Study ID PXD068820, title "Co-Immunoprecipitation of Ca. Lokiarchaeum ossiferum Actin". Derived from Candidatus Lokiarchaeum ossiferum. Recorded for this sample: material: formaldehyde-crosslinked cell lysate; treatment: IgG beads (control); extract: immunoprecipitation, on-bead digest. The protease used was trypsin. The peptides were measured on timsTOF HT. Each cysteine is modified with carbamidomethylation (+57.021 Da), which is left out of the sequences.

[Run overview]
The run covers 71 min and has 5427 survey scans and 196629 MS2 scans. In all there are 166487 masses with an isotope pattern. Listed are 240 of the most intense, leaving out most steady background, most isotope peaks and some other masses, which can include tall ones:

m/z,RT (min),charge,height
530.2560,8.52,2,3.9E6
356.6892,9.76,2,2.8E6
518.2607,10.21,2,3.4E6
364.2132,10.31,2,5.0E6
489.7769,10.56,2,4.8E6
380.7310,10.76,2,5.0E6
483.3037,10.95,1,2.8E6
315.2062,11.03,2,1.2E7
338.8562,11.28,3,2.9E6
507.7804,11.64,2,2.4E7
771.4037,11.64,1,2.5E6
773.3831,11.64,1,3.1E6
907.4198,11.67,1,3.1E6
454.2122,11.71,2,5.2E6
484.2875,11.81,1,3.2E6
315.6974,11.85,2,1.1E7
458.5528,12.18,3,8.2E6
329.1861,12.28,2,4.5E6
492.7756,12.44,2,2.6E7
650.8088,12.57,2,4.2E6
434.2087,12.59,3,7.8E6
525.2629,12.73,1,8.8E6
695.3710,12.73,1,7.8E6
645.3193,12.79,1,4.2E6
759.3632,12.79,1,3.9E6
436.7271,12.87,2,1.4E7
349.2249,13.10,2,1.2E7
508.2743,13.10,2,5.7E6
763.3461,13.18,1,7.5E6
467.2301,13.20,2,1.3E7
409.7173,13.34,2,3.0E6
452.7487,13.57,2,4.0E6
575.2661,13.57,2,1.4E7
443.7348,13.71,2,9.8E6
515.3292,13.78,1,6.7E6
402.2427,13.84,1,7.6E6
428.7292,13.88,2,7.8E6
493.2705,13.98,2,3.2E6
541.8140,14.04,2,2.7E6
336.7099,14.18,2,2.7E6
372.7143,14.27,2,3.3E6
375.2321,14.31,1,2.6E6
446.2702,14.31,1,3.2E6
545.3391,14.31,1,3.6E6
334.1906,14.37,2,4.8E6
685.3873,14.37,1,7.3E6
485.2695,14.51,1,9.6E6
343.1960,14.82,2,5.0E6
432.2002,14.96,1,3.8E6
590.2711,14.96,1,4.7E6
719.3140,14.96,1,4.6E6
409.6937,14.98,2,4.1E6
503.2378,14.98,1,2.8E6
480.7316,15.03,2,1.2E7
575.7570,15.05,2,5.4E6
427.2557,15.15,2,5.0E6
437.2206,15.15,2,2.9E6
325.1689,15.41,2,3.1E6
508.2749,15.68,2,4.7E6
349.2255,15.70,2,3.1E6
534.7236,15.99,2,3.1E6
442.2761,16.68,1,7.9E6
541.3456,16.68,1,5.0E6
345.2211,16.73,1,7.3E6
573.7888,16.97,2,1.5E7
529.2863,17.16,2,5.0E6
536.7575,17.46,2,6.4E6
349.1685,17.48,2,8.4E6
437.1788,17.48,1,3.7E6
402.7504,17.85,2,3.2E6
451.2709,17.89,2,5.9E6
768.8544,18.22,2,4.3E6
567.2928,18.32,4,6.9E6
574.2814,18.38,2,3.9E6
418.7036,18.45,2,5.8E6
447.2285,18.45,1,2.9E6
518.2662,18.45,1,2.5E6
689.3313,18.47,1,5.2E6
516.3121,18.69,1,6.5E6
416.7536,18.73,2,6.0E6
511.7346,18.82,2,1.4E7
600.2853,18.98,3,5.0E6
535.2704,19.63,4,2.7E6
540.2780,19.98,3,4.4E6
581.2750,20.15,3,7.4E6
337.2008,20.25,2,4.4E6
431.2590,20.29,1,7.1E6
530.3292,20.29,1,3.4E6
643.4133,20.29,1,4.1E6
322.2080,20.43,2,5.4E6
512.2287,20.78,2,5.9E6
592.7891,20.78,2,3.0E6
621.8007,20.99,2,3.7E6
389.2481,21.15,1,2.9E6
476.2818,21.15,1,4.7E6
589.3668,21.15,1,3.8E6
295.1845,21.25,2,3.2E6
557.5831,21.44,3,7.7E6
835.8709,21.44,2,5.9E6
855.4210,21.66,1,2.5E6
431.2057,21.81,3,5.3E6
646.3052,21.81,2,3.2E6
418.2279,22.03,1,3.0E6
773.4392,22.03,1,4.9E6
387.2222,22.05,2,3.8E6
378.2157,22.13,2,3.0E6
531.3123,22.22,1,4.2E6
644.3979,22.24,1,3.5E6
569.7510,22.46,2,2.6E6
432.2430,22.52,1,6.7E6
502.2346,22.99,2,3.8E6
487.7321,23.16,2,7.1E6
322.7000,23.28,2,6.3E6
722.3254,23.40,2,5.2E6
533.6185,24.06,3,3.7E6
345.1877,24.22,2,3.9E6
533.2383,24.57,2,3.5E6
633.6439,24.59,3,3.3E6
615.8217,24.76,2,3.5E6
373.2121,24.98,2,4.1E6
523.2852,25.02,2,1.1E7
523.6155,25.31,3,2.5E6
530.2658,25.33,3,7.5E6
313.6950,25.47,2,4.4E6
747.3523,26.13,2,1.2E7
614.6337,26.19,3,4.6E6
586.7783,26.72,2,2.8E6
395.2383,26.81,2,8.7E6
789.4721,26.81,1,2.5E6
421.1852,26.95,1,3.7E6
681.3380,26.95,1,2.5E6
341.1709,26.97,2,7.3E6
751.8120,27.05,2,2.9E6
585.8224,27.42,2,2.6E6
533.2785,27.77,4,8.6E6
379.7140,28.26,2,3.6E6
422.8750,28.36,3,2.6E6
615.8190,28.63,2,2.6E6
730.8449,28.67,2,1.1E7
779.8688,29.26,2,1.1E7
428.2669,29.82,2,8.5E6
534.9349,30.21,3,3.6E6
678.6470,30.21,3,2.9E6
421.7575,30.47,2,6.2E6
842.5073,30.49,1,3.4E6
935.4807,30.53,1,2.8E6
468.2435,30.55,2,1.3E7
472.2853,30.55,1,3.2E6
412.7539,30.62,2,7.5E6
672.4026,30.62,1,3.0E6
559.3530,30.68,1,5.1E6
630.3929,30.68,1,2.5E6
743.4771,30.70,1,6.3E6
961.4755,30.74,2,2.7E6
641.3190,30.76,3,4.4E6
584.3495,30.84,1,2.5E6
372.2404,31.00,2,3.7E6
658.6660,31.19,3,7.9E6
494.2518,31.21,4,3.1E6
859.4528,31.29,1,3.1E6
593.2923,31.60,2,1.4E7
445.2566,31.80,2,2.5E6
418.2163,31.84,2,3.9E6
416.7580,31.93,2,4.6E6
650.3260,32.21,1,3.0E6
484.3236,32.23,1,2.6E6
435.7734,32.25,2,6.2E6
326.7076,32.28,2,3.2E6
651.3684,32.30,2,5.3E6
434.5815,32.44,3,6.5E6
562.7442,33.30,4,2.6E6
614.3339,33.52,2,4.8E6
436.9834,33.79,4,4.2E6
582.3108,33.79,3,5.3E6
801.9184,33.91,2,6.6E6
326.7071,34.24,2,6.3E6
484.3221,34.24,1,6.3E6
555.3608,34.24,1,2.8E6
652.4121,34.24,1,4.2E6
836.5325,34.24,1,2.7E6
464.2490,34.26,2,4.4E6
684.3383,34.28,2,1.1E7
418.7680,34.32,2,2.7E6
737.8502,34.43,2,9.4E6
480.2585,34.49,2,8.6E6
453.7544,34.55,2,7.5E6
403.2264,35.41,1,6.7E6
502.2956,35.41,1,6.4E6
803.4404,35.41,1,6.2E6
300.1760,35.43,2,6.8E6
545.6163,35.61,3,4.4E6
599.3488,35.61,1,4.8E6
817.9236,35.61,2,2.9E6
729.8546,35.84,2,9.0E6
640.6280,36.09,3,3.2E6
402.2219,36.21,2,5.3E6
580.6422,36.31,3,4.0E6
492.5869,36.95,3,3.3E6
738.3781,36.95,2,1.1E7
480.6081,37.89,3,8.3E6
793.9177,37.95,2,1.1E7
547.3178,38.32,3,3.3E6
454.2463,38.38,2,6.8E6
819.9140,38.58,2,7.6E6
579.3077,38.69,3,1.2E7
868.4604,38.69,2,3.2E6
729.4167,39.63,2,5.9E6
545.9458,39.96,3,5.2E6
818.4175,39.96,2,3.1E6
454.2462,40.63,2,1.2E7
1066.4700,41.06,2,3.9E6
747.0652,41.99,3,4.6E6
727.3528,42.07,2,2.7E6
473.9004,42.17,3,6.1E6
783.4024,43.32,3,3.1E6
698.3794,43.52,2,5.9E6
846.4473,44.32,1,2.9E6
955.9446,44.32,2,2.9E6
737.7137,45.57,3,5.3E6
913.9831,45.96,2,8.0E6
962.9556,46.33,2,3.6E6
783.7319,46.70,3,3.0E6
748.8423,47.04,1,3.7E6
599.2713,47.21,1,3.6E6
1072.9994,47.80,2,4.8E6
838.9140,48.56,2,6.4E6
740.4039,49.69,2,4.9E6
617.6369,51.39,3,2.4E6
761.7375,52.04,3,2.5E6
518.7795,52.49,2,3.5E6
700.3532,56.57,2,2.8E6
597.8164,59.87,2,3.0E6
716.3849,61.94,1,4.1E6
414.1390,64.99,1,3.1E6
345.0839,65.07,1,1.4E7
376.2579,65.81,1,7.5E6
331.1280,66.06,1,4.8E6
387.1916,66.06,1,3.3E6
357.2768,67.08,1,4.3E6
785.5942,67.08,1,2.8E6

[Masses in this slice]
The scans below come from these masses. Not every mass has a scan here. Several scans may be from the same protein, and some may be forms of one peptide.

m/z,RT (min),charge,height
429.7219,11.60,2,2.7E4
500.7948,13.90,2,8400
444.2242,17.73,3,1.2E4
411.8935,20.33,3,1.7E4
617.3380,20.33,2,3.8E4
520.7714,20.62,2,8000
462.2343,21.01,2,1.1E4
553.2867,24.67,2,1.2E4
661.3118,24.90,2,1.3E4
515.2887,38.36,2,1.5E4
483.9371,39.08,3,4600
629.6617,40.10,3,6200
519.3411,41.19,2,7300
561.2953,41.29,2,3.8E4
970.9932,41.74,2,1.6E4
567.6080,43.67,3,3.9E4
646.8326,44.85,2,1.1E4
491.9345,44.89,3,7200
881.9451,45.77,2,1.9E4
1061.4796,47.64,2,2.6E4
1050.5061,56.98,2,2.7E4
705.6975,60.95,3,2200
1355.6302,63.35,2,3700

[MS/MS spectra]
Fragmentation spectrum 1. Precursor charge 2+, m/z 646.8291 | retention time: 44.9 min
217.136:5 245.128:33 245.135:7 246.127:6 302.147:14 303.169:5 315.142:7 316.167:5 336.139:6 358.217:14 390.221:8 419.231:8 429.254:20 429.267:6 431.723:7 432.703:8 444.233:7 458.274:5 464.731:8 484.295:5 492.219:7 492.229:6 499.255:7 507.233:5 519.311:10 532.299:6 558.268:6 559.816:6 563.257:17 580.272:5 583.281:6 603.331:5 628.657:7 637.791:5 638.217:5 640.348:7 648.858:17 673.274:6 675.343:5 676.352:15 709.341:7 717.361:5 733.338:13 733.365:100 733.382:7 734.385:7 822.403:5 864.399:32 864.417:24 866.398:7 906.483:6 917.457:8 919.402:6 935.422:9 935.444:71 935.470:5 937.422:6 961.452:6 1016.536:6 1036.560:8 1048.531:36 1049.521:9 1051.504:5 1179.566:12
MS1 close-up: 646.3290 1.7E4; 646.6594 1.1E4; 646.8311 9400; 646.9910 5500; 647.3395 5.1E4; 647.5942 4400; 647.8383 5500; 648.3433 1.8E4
Best match: IMIAMGLACNAK
Est. probability: 99%
Alternative assignments: none
Explained peaks: 217.136 a2, 245.135 b2, 316.167 MIA internal, 358.217 b3, 429.254 b4, 432.703 y8++, 492.219 y4, 563.257 y5, 676.352 y6, 733.365 y7, 864.399 y8, 935.444 y9, 961.452 b9, 1048.531 y10, 1179.566 y11

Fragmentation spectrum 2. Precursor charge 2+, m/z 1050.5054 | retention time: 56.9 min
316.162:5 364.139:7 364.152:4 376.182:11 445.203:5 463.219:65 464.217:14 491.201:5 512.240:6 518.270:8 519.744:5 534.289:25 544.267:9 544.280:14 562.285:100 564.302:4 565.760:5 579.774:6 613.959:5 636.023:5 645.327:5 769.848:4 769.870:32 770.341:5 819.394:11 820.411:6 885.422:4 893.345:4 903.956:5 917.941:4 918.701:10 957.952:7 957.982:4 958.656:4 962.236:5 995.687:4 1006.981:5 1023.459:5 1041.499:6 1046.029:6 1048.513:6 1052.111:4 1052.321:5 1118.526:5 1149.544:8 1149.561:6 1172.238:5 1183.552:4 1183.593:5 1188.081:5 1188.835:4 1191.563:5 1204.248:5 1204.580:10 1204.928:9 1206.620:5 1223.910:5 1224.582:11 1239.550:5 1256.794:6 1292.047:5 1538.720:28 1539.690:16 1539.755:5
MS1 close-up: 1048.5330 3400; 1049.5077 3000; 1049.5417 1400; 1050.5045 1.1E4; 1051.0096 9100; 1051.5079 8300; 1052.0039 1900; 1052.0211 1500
Best match: VSFEVPEYTADTDGLGMLR
Est. probability: 60%
Alternative assignments: other (prob. 40%)
Explained peaks: 364.152 SFE internal, 463.219 b4, 544.280 b5-H2O, 562.285 b5, 769.870 y14++, 819.394 y15++, 1041.499 precursor-H2O++, 1048.513 y10, 1149.561 y11, 1538.720 y14

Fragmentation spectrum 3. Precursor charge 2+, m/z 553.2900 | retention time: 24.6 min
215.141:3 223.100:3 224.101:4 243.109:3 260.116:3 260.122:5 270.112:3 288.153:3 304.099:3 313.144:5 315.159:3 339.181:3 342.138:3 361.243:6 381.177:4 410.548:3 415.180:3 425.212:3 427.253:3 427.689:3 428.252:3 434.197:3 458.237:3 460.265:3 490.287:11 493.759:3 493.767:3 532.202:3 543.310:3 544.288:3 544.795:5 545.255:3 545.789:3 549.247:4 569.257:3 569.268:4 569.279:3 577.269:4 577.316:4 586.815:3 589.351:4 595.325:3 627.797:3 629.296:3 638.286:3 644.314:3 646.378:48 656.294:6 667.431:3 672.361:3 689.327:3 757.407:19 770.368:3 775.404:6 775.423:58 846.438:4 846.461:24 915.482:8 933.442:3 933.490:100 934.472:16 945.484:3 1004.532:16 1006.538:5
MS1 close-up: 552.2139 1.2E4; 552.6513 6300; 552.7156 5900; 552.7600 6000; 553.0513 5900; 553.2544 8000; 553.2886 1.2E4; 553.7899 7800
Best match: TASAEGVETLK
Est. probability: 99%
Alternative assignments: none
Explained peaks: 215.141 TL internal, 260.122 b3, 361.243 y3, 415.180 EGVE internal, 458.237 y9-H2O++, 490.287 y4, 493.759 y10-H2O++, 544.288 precursor-H2O++, 589.351 y5, 646.378 y6, 757.407 y7-H2O, 775.423 y7, 846.461 y8, 915.482 y9-H2O, 933.490 y9, 1004.532 y10

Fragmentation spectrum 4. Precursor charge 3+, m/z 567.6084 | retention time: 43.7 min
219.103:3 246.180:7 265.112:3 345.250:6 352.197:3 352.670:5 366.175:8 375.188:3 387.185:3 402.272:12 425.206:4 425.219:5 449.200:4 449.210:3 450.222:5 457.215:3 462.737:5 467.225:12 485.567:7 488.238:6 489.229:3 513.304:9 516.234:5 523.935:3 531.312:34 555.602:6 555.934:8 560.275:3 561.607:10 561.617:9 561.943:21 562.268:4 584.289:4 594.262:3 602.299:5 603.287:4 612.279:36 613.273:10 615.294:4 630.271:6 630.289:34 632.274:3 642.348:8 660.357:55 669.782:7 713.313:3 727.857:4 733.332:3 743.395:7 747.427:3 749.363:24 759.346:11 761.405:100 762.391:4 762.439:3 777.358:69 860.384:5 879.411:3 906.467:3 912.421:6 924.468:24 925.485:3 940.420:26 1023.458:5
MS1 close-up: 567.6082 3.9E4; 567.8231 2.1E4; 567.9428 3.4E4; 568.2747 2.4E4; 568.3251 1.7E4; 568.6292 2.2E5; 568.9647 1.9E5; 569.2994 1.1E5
Best match: DLHTYFYTEEGVVK
Est. probability: 99%
Alternative assignments: none
Explained peaks: 246.180 y2, 345.250 y3, 352.197 LHT internal, 366.175 b3, 402.272 y4, 449.210 b4-H2O, 462.737 y8++, 467.225 b4, 513.304 y5-H2O, 531.312 y5, 561.607 precursor-H2O+++, 612.279 b5-H2O, 630.289 b5, 642.348 y6-H2O, 660.357 y6, 669.782 b11-H2O++, 727.857 y12-H2O++, 743.395 y7-H2O, 749.363 a6, 759.346 b6-H2O, 761.405 y7, 777.358 b6, 912.421 a7, 924.468 y8, 940.420 b7, 1023.458 b8-H2O

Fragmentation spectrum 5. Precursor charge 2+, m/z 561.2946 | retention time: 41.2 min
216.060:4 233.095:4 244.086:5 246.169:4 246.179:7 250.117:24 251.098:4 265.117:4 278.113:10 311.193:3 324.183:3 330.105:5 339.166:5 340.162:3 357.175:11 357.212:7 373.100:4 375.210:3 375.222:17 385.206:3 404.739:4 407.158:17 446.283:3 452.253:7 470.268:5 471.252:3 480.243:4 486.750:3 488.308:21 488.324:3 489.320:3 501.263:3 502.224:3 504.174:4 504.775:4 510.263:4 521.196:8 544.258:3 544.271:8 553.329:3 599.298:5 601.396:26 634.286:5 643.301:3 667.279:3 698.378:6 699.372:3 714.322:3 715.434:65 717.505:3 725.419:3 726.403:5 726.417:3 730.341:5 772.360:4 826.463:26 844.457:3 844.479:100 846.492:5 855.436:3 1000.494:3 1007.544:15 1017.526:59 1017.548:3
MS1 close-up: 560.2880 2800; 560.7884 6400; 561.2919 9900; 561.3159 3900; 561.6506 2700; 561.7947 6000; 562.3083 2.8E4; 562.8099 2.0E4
Best match: NYENLLEVK
Est. probability: 99%
Alternative assignments: none
Explained peaks: 246.179 y2, 250.117 a2, 278.113 b2, 339.166 ENL-H2O internal, 357.175 ENL internal, 357.212 y3-H2O, 375.222 y3, 407.158 b3, 488.308 y4, 504.174 b4-NH3, 521.196 b4, 601.396 y5, 634.286 b5, 715.434 y6, 730.341 b6-NH3, 826.463 y7-H2O, 844.479 y7, 1007.544 y8

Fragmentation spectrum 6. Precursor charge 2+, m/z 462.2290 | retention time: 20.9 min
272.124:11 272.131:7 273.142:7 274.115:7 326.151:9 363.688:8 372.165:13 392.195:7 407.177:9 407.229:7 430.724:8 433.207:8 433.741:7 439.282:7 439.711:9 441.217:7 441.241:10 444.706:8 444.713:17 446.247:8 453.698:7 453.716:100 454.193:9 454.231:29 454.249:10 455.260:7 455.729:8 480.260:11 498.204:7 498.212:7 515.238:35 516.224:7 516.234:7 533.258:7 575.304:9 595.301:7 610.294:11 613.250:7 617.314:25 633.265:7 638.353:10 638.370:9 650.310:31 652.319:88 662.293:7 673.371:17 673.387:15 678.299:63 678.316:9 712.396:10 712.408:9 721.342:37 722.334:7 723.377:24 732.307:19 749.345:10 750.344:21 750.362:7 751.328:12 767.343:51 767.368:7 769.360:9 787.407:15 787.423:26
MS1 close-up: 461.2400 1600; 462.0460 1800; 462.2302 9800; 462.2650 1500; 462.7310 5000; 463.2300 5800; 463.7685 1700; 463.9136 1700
Best match: RDWGYAR
Est. probability: 95%
Alternative assignments: none
Explained peaks: 272.131 b2, 392.195 y3-NH3, 453.716 precursor-NH3++, 498.212 b4-NH3, 515.238 b4, 652.319 y5, 678.299 b5, 721.342 a6, 732.307 b6-NH3, 749.345 b6, 767.343 y6

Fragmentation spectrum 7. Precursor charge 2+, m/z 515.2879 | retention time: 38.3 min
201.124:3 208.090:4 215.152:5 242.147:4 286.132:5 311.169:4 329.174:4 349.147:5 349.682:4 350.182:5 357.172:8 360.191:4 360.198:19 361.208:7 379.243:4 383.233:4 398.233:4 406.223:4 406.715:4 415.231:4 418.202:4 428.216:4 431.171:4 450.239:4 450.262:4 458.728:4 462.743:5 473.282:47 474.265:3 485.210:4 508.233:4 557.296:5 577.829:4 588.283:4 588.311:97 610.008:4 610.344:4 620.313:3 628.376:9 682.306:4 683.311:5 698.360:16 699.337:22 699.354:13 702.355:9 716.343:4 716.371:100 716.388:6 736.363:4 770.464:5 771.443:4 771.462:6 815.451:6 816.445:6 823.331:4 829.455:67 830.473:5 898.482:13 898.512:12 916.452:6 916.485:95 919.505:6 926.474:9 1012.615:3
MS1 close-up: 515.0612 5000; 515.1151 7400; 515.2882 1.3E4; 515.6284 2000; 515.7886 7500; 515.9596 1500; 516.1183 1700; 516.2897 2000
Best match: ISLQDIANR
Est. probability: 99%
Alternative assignments: none
Explained peaks: 201.124 b2, 349.682 y6-H2O++, 360.198 y3, 406.223 y7-H2O++, 406.715 y7-NH3++, 415.231 y7++, 428.216 QDIA internal, 473.282 y4, 557.296 b5, 588.311 y5, 698.360 y6-H2O, 699.337 y6-NH3, 716.371 y6, 829.455 y7, 898.482 y8-H2O, 916.485 y8

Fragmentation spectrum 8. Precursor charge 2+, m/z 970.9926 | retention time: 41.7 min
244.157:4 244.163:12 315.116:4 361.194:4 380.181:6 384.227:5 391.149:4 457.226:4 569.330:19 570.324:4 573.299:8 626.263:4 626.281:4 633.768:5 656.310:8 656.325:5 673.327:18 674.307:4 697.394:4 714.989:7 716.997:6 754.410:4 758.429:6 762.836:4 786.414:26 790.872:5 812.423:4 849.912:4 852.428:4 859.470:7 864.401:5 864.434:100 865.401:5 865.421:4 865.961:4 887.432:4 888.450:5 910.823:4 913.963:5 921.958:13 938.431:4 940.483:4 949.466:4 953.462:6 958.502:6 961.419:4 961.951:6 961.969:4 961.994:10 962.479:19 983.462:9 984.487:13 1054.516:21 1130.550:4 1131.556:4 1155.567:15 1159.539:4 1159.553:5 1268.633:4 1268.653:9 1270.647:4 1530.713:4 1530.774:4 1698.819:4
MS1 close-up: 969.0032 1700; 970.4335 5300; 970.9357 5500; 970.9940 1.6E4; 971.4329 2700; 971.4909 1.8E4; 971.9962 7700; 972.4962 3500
Best match: no reliable match

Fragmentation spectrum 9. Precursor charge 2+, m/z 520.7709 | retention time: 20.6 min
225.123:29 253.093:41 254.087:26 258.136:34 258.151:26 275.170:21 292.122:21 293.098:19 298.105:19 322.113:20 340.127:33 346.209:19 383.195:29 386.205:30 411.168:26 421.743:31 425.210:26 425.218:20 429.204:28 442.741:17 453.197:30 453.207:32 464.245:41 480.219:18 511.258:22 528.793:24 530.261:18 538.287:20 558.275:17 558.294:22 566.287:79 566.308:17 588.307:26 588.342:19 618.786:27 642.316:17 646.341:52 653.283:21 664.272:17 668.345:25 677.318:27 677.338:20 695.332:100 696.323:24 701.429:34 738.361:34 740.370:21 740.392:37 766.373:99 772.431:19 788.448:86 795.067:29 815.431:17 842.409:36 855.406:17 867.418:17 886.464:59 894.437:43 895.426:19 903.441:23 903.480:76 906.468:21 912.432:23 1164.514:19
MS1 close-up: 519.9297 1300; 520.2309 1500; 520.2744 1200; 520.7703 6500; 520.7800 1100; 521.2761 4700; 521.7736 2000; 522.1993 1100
Best match: HDSLLEAQK
Est. probability: 99%
Alternative assignments: none
Explained peaks: 253.093 b2, 275.170 y2, 322.113 b3-H2O, 340.127 b3, 346.209 y3, 453.207 b4, 566.287 b5, 588.342 y5, 677.318 b6-H2O, 695.332 b6, 701.429 y6, 766.373 b7, 788.448 y7, 886.464 y8-NH3, 894.437 b8, 903.480 y8

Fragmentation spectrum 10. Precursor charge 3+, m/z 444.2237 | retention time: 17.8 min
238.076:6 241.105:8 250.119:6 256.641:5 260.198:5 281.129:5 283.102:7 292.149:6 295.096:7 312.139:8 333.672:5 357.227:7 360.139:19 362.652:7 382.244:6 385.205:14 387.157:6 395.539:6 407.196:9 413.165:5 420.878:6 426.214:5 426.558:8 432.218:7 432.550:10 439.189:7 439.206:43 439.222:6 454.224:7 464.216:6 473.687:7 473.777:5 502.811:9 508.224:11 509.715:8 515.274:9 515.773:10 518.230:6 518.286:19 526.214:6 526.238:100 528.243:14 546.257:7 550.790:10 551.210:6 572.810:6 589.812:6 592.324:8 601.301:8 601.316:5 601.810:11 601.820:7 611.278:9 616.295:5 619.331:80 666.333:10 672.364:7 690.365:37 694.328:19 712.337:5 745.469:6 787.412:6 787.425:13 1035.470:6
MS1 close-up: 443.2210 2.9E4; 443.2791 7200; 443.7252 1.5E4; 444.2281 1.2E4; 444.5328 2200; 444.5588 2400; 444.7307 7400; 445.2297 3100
Best match: EGNRSPATEELK
Est. probability: 99%
Alternative assignments: none
Explained peaks: 260.198 y2, 283.102 b3-H2O, 360.139 TEE internal, 385.205 y7-H2O++, 407.196 b8++, 439.206 b4-H2O, 515.773 y9++, 518.286 y4, 526.238 b5-H2O, 572.810 y10++, 601.316 y11++, 601.820 y11++ isotope, 619.331 y5, 672.364 y6-H2O, 690.365 y6, 694.328 b7-H2O, 712.337 b7, 787.425 y7

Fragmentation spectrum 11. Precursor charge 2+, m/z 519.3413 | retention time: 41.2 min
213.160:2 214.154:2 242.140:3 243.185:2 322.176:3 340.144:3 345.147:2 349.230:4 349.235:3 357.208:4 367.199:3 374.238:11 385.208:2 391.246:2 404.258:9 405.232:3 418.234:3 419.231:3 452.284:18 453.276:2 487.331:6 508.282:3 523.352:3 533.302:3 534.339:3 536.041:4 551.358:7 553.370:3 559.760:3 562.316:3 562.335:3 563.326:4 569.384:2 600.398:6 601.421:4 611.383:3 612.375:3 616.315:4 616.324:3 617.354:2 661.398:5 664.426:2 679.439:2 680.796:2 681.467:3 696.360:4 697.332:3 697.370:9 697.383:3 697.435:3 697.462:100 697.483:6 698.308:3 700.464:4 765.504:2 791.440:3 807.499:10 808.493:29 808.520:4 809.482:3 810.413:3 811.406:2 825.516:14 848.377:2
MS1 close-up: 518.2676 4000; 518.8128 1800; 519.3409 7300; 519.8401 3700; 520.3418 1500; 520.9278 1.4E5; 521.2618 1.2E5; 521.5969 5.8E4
Best match: VLQPIIQVK
Est. probability: 98%
Alternative assignments: none
Explained peaks: 213.160 b2, 349.235 y6++, 357.208 y3-NH3, 374.238 y3, 487.331 y4, 534.339 b5-NH3, 551.358 b5, 600.398 y5, 664.426 b6, 697.462 y6, 808.493 y7-NH3, 825.516 y7

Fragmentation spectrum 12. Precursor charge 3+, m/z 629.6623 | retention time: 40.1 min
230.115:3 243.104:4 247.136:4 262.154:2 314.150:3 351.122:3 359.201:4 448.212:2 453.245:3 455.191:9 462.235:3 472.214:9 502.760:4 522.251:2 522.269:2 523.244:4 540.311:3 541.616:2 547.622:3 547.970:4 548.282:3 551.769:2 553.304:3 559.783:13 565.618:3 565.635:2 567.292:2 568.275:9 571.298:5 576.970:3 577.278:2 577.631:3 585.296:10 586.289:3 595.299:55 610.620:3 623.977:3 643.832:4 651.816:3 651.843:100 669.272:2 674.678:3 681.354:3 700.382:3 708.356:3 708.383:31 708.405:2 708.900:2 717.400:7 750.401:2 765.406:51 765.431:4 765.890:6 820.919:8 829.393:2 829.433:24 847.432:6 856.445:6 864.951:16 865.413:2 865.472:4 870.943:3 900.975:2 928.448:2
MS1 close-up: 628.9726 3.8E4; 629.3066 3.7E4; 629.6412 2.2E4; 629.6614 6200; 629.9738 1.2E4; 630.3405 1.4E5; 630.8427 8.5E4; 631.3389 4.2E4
Best match: SAAQNIIANATDLRGESR
Est. probability: 99%
Alternative assignments: none
Explained peaks: 230.115 b3, 262.154 y2, 359.201 y6++, 448.212 y4, 455.191 b5-NH3, 472.214 b5, 502.760 y9++, 559.783 y10++, 567.292 b6-H2O, 568.275 b6-NH3, 576.970 y16+++, 585.296 b6, 586.289 y11-H2O++, 595.299 y11++, 623.977 precursor-NH3+++, 651.843 y12++, 681.354 b7-NH3, 708.383 y13++, 717.400 y6, 765.406 y14++, 820.919 y15-NH3++, 829.433 y15++, 856.445 y16-NH3++, 864.951 y16++

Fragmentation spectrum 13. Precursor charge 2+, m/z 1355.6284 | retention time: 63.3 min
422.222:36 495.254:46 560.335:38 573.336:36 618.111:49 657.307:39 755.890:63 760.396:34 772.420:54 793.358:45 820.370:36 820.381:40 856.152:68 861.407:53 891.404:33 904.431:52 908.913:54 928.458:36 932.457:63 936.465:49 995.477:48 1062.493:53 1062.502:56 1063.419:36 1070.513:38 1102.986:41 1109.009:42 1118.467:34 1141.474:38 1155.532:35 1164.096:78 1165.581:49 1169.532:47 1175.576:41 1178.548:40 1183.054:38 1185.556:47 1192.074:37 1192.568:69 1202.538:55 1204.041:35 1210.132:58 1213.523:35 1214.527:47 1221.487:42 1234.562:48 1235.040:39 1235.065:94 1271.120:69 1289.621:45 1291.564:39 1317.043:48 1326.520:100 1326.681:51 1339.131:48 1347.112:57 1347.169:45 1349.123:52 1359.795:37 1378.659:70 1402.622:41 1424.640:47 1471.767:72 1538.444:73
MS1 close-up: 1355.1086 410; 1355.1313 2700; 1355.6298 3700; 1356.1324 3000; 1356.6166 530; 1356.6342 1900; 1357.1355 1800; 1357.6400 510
Best match: GIAPEMGYLEDLEMEQMAQSEIPK with an M+1 precursor
Est. probability: 50%
Alternative assignments: other (prob. 50%)
Explained peaks: 573.336 y5, 772.420 y7, 932.457 b9, 1234.562 y21++, 1235.065 y21++ isotope, 1289.621 b12, 1402.622 y12-H2O

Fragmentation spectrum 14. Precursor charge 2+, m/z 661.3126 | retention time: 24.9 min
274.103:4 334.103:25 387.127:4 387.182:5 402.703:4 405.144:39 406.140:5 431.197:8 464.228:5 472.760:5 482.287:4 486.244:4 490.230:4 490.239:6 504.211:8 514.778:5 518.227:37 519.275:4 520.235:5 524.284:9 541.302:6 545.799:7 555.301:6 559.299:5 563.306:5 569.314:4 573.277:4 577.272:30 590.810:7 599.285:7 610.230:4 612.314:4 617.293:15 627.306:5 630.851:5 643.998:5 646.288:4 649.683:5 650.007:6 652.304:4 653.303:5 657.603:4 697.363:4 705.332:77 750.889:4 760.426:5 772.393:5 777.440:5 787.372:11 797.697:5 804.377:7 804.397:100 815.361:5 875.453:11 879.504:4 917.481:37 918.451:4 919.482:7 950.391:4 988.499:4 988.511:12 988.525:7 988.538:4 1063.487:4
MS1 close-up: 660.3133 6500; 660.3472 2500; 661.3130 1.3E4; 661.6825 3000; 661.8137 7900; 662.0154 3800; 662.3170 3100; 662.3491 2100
Best match: SDMAIVQNNSRS
Est. probability: 90%
Alternative assignments: none
Explained peaks: 334.103 b3, 387.127 b4-H2O, 402.703 y7++, 405.144 b4, 431.197 DMAI internal, 486.244 y9-NH3++, 490.230 a5, 518.227 b5, 577.272 y5, 599.285 b6-H2O, 617.293 b6, 652.304 precursor-H2O++, 705.332 y6, 787.372 y7-NH3, 804.397 y7, 917.481 y8, 988.511 y9

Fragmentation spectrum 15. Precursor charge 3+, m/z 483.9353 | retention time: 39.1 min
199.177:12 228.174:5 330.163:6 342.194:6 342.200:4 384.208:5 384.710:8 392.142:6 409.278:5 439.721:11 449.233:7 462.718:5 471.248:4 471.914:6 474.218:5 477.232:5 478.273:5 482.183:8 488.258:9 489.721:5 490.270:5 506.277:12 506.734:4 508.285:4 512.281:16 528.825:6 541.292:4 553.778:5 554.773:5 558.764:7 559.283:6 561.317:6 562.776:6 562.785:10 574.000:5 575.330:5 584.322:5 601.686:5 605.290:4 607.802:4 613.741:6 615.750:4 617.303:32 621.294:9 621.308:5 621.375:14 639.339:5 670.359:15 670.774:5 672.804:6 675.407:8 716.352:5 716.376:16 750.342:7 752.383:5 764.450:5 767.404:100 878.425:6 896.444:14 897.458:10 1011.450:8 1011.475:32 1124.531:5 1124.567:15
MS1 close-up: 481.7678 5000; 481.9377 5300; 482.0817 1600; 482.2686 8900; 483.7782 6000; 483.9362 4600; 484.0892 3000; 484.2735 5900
Best match: VLILDEPSAHLDK
Est. probability: 99%
Alternative assignments: none
Explained peaks: 384.208 y7++, 439.721 y8-H2O++, 471.248 ILDE internal, 506.277 PSAHL internal, 512.281 y4, 553.778 y10-H2O++, 562.785 y10++, 670.359 y6, 767.404 y7, 878.425 y8-H2O, 896.444 y8, 1011.475 y9, 1124.567 y10

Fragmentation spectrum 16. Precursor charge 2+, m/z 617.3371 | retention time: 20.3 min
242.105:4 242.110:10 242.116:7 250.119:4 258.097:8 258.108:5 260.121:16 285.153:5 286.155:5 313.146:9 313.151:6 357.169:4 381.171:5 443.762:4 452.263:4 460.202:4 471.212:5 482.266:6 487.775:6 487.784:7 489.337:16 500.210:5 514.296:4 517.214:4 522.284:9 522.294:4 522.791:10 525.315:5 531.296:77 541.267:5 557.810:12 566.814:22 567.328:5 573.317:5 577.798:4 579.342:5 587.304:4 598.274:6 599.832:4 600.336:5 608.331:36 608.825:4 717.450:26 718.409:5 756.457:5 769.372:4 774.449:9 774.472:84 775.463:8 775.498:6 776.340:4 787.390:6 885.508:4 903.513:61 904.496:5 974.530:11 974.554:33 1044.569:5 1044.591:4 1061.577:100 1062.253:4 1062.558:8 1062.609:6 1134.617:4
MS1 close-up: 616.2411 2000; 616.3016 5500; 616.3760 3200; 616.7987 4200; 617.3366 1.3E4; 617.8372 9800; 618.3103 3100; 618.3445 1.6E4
Relative to scan 3, the neutral mass is about 128.09 Da heavier. The peaks in common include scan 3's b3. Moved by the same mass: that scan's y3 to 489.337 (y4 here), y5 to 717.450 (y6 here), y6 to 774.472 (y7 here), y7 to 903.513 (y8 here), y8 to 974.554 (y9 here).
Best match: TASAEGVETLKK
Est. probability: 99%
Alternative assignments: none
Explained peaks: 242.116 b3-H2O, 258.108 AEG internal, 260.121 b3, 313.151 b4-H2O, 452.263 y8++, 460.202 b5, 487.775 y9++, 489.337 y4, 522.294 y10-H2O++, 522.791 y10-NH3++, 531.296 y10++, 557.810 y11-H2O++, 566.814 y11++, 598.274 b7-H2O, 608.331 precursor-H2O++, 608.825 precursor-NH3++, 717.450 y6, 756.457 y7-H2O, 774.472 y7, 885.508 y8-H2O, 903.513 y8, 974.554 y9, 1044.569 y10-NH3, 1061.577 y10

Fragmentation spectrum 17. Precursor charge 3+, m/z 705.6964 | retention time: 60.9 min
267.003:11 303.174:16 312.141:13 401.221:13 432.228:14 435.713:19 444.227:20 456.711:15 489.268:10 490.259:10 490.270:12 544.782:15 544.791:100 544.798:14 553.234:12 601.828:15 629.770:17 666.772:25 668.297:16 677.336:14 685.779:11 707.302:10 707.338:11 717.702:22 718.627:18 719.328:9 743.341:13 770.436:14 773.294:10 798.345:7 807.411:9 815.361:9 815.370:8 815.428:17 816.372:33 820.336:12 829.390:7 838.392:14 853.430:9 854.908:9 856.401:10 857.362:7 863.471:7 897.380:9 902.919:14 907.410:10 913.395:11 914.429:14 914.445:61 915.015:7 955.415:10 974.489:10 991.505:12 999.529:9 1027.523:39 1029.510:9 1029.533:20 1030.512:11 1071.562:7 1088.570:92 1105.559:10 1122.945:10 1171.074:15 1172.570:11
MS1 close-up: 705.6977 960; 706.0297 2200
Best match: SDTHLNFVIPGANLFINDK
Est. probability: 90%
Alternative assignments: none
Explained peaks: 432.228 y7++, 489.268 y4, 544.791 y10++, 668.297 b6, 798.345 b7-NH3, 815.370 b7, 863.471 y7, 914.429 b8, 974.489 y9-NH3, 991.505 y9, 999.529 a9, 1027.523 b9, 1071.562 y10-NH3, 1088.570 y10

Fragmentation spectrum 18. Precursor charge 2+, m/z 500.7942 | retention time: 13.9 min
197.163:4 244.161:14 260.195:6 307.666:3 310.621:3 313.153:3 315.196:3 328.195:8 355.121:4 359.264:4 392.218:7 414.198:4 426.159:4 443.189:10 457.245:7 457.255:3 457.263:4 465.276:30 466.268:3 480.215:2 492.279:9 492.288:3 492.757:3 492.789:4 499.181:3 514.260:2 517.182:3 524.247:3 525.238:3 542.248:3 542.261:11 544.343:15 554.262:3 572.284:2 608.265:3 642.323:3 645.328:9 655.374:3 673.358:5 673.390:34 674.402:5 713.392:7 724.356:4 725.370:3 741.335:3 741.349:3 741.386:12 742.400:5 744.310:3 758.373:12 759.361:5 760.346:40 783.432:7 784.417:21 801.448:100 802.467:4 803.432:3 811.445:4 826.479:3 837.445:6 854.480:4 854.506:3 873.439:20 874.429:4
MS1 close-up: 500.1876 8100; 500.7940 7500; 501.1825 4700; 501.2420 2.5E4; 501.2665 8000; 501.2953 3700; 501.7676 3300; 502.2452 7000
Best match: AKQENAVLK
Est. probability: 99%
Alternative assignments: none
Explained peaks: 260.195 y2, 313.153 b6-NH3++, 328.195 b3, 359.264 y3, 392.218 y7-H2O++, 414.198 ENAV internal, 443.189 QENA internal, 457.245 b4, 465.276 y8++, 492.279 precursor-NH3++, 544.343 y5, 554.262 b5-NH3, 642.323 b6, 655.374 y6-H2O, 673.390 y6, 713.392 a7, 724.356 b7-NH3, 741.386 b7, 783.432 y7-H2O, 784.417 y7-NH3, 801.448 y7, 826.479 a8, 837.445 b8-NH3, 854.480 b8

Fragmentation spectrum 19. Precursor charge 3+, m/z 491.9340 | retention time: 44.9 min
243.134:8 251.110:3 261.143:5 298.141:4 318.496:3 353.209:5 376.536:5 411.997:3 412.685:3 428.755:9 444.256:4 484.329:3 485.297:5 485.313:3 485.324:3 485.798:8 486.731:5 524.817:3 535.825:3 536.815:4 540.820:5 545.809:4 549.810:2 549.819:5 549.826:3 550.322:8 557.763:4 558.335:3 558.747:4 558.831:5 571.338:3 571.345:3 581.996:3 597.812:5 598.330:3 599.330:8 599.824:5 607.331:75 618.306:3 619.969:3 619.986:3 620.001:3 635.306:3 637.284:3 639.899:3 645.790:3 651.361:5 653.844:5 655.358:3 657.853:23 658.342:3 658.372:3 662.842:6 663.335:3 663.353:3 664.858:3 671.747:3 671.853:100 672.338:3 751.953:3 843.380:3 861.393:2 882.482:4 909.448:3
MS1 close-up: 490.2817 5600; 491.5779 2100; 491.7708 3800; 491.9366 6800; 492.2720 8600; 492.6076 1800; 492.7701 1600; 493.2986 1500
Best match: RLTLSERLEDEL
Est. probability: 99%
Alternative assignments: none
Explained peaks: 243.134 y2-H2O, 261.143 y2, 428.755 b7++, 484.329 b4, 485.297 b8++, 486.731 y8-H2O++, 540.820 b9-H2O++, 549.819 b9++, 598.330 b10-H2O++, 607.331 b10++, 618.306 y5, 662.842 b11-H2O++, 663.335 b11-NH3++, 671.853 b11++

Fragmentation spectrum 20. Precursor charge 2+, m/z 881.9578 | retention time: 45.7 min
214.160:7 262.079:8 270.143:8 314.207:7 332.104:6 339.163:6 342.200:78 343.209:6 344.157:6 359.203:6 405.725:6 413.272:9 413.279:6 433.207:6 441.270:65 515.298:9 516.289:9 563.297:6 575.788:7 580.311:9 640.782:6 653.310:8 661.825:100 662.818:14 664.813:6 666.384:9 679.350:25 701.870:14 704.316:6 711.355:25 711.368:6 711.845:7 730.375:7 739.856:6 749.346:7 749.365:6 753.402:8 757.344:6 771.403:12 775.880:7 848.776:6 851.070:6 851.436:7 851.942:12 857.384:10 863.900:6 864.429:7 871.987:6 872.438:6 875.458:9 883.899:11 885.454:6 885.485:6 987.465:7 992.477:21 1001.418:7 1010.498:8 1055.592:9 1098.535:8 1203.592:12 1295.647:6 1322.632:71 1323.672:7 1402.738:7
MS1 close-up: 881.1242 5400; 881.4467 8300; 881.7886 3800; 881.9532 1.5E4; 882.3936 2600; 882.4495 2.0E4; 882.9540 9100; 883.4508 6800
Best match: VLEVPQSETTPFYPR
Est. probability: 90%
Alternative assignments: none
Explained peaks: 314.207 a3, 342.200 b3, 413.272 a4, 441.270 b4, 653.310 y11-NH3++, 661.825 y11++, 666.384 b6, 679.350 y5, 711.355 y12++, 753.402 b7, 775.880 y13++, 864.429 y7-NH3, 992.477 y8-H2O, 1010.498 y8, 1322.632 y11

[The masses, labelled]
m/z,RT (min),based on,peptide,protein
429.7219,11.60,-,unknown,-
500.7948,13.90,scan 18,AKQENAVLK,Vitamin B12 import ATP-binding protein BtuD (A0ABY6HLQ3)
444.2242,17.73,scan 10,EGNRSPATEELK,Uncharacterized protein (A0ABY6HUU9)
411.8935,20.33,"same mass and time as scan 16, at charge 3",TASAEGVETLKK,Vitamin B12 import ATP-binding protein BtuD (A0ABY6HLQ3)
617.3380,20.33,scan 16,TASAEGVETLKK,Vitamin B12 import ATP-binding protein BtuD (A0ABY6HLQ3)
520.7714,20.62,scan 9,HDSLLEAQK,Uncharacterized protein (A0ABY6HUU9)
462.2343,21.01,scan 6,RDWGYAR,gmd
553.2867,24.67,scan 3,TASAEGVETLK,Vitamin B12 import ATP-binding protein BtuD (A0ABY6HLQ3)
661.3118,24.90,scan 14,SDMAIVQNNSRS,gmd
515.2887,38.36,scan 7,ISLQDIANR,Vitamin B12 import ATP-binding protein BtuD (A0ABY6HLQ3)
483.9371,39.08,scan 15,VLILDEPSAHLDK,ABC transporter ATP-binding protein (A0ABY6HR97)
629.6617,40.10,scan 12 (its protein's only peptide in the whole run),SAAQNIIANATDLRGESR,DUF4139 domain-containing protein (A0ABY6HUF4) (rests on one peptide)
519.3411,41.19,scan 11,VLQPIIQVK,ABC transporter ATP-binding protein (A0ABY6HR97)
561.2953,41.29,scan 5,NYENLLEVK,Vitamin B12 import ATP-binding protein BtuD (A0ABY6HLQ3)
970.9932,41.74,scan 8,unknown,-
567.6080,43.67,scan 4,DLHTYFYTEEGVVK,Vitamin B12 import ATP-binding protein BtuD (A0ABY6HLQ3)
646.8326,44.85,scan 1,IMIAMGLACNAK,Vitamin B12 import ATP-binding protein BtuD (A0ABY6HLQ3)
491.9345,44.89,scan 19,RLTLSERLEDEL,Vitamin B12 import ATP-binding protein BtuD (A0ABY6HLQ3)
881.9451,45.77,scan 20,VLEVPQSETTPFYPR,gmd
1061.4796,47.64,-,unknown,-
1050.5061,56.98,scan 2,VSFEVPEYTADTDGLGMLR (uncertain),"gmd, if the peptide is right"
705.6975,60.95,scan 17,SDTHLNFVIPGANLFINDK,Uncharacterized protein (A0ABY6HUU9)
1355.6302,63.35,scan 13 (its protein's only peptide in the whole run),GIAPEMGYLEDLEMEQMAQSEIPK with an M+1 precursor (only a guess),"DUF4139 domain-containing protein (A0ABY6HUF4), if the peptide is right (rests on one peptide)"

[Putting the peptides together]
- Scans 1, 3, 4, 5, 7, 16, 18 and 19: 8 peptides of Vitamin B12 import ATP-binding protein BtuD (NEF87_000726, A0ABY6HLQ3). These scans cover residues 6-28, 138-146, 158-169, 182-190, 223-234 and 393-404 of its 404 residues.
- Scans 6, 14 and 20: 3 peptides of GDP-mannose 4,6-dehydratase (gmd, A0ABY6HZN3). These scans cover residues 143-157, 228-234 and 343-354 of its 354 residues. Scan 2 may belong here too.
- Scans 9, 10 and 17: 3 peptides of Uncharacterized protein (NEF87_003582, A0ABY6HUU9). These scans cover residues 274-285, 305-313 and 334-352 of its 363 residues.
- Scans 11 and 15: 2 peptides of ABC transporter ATP-binding protein (NEF87_001202, A0ABY6HR97). These scans cover residues 8-16 and 168-180 of its 245 residues.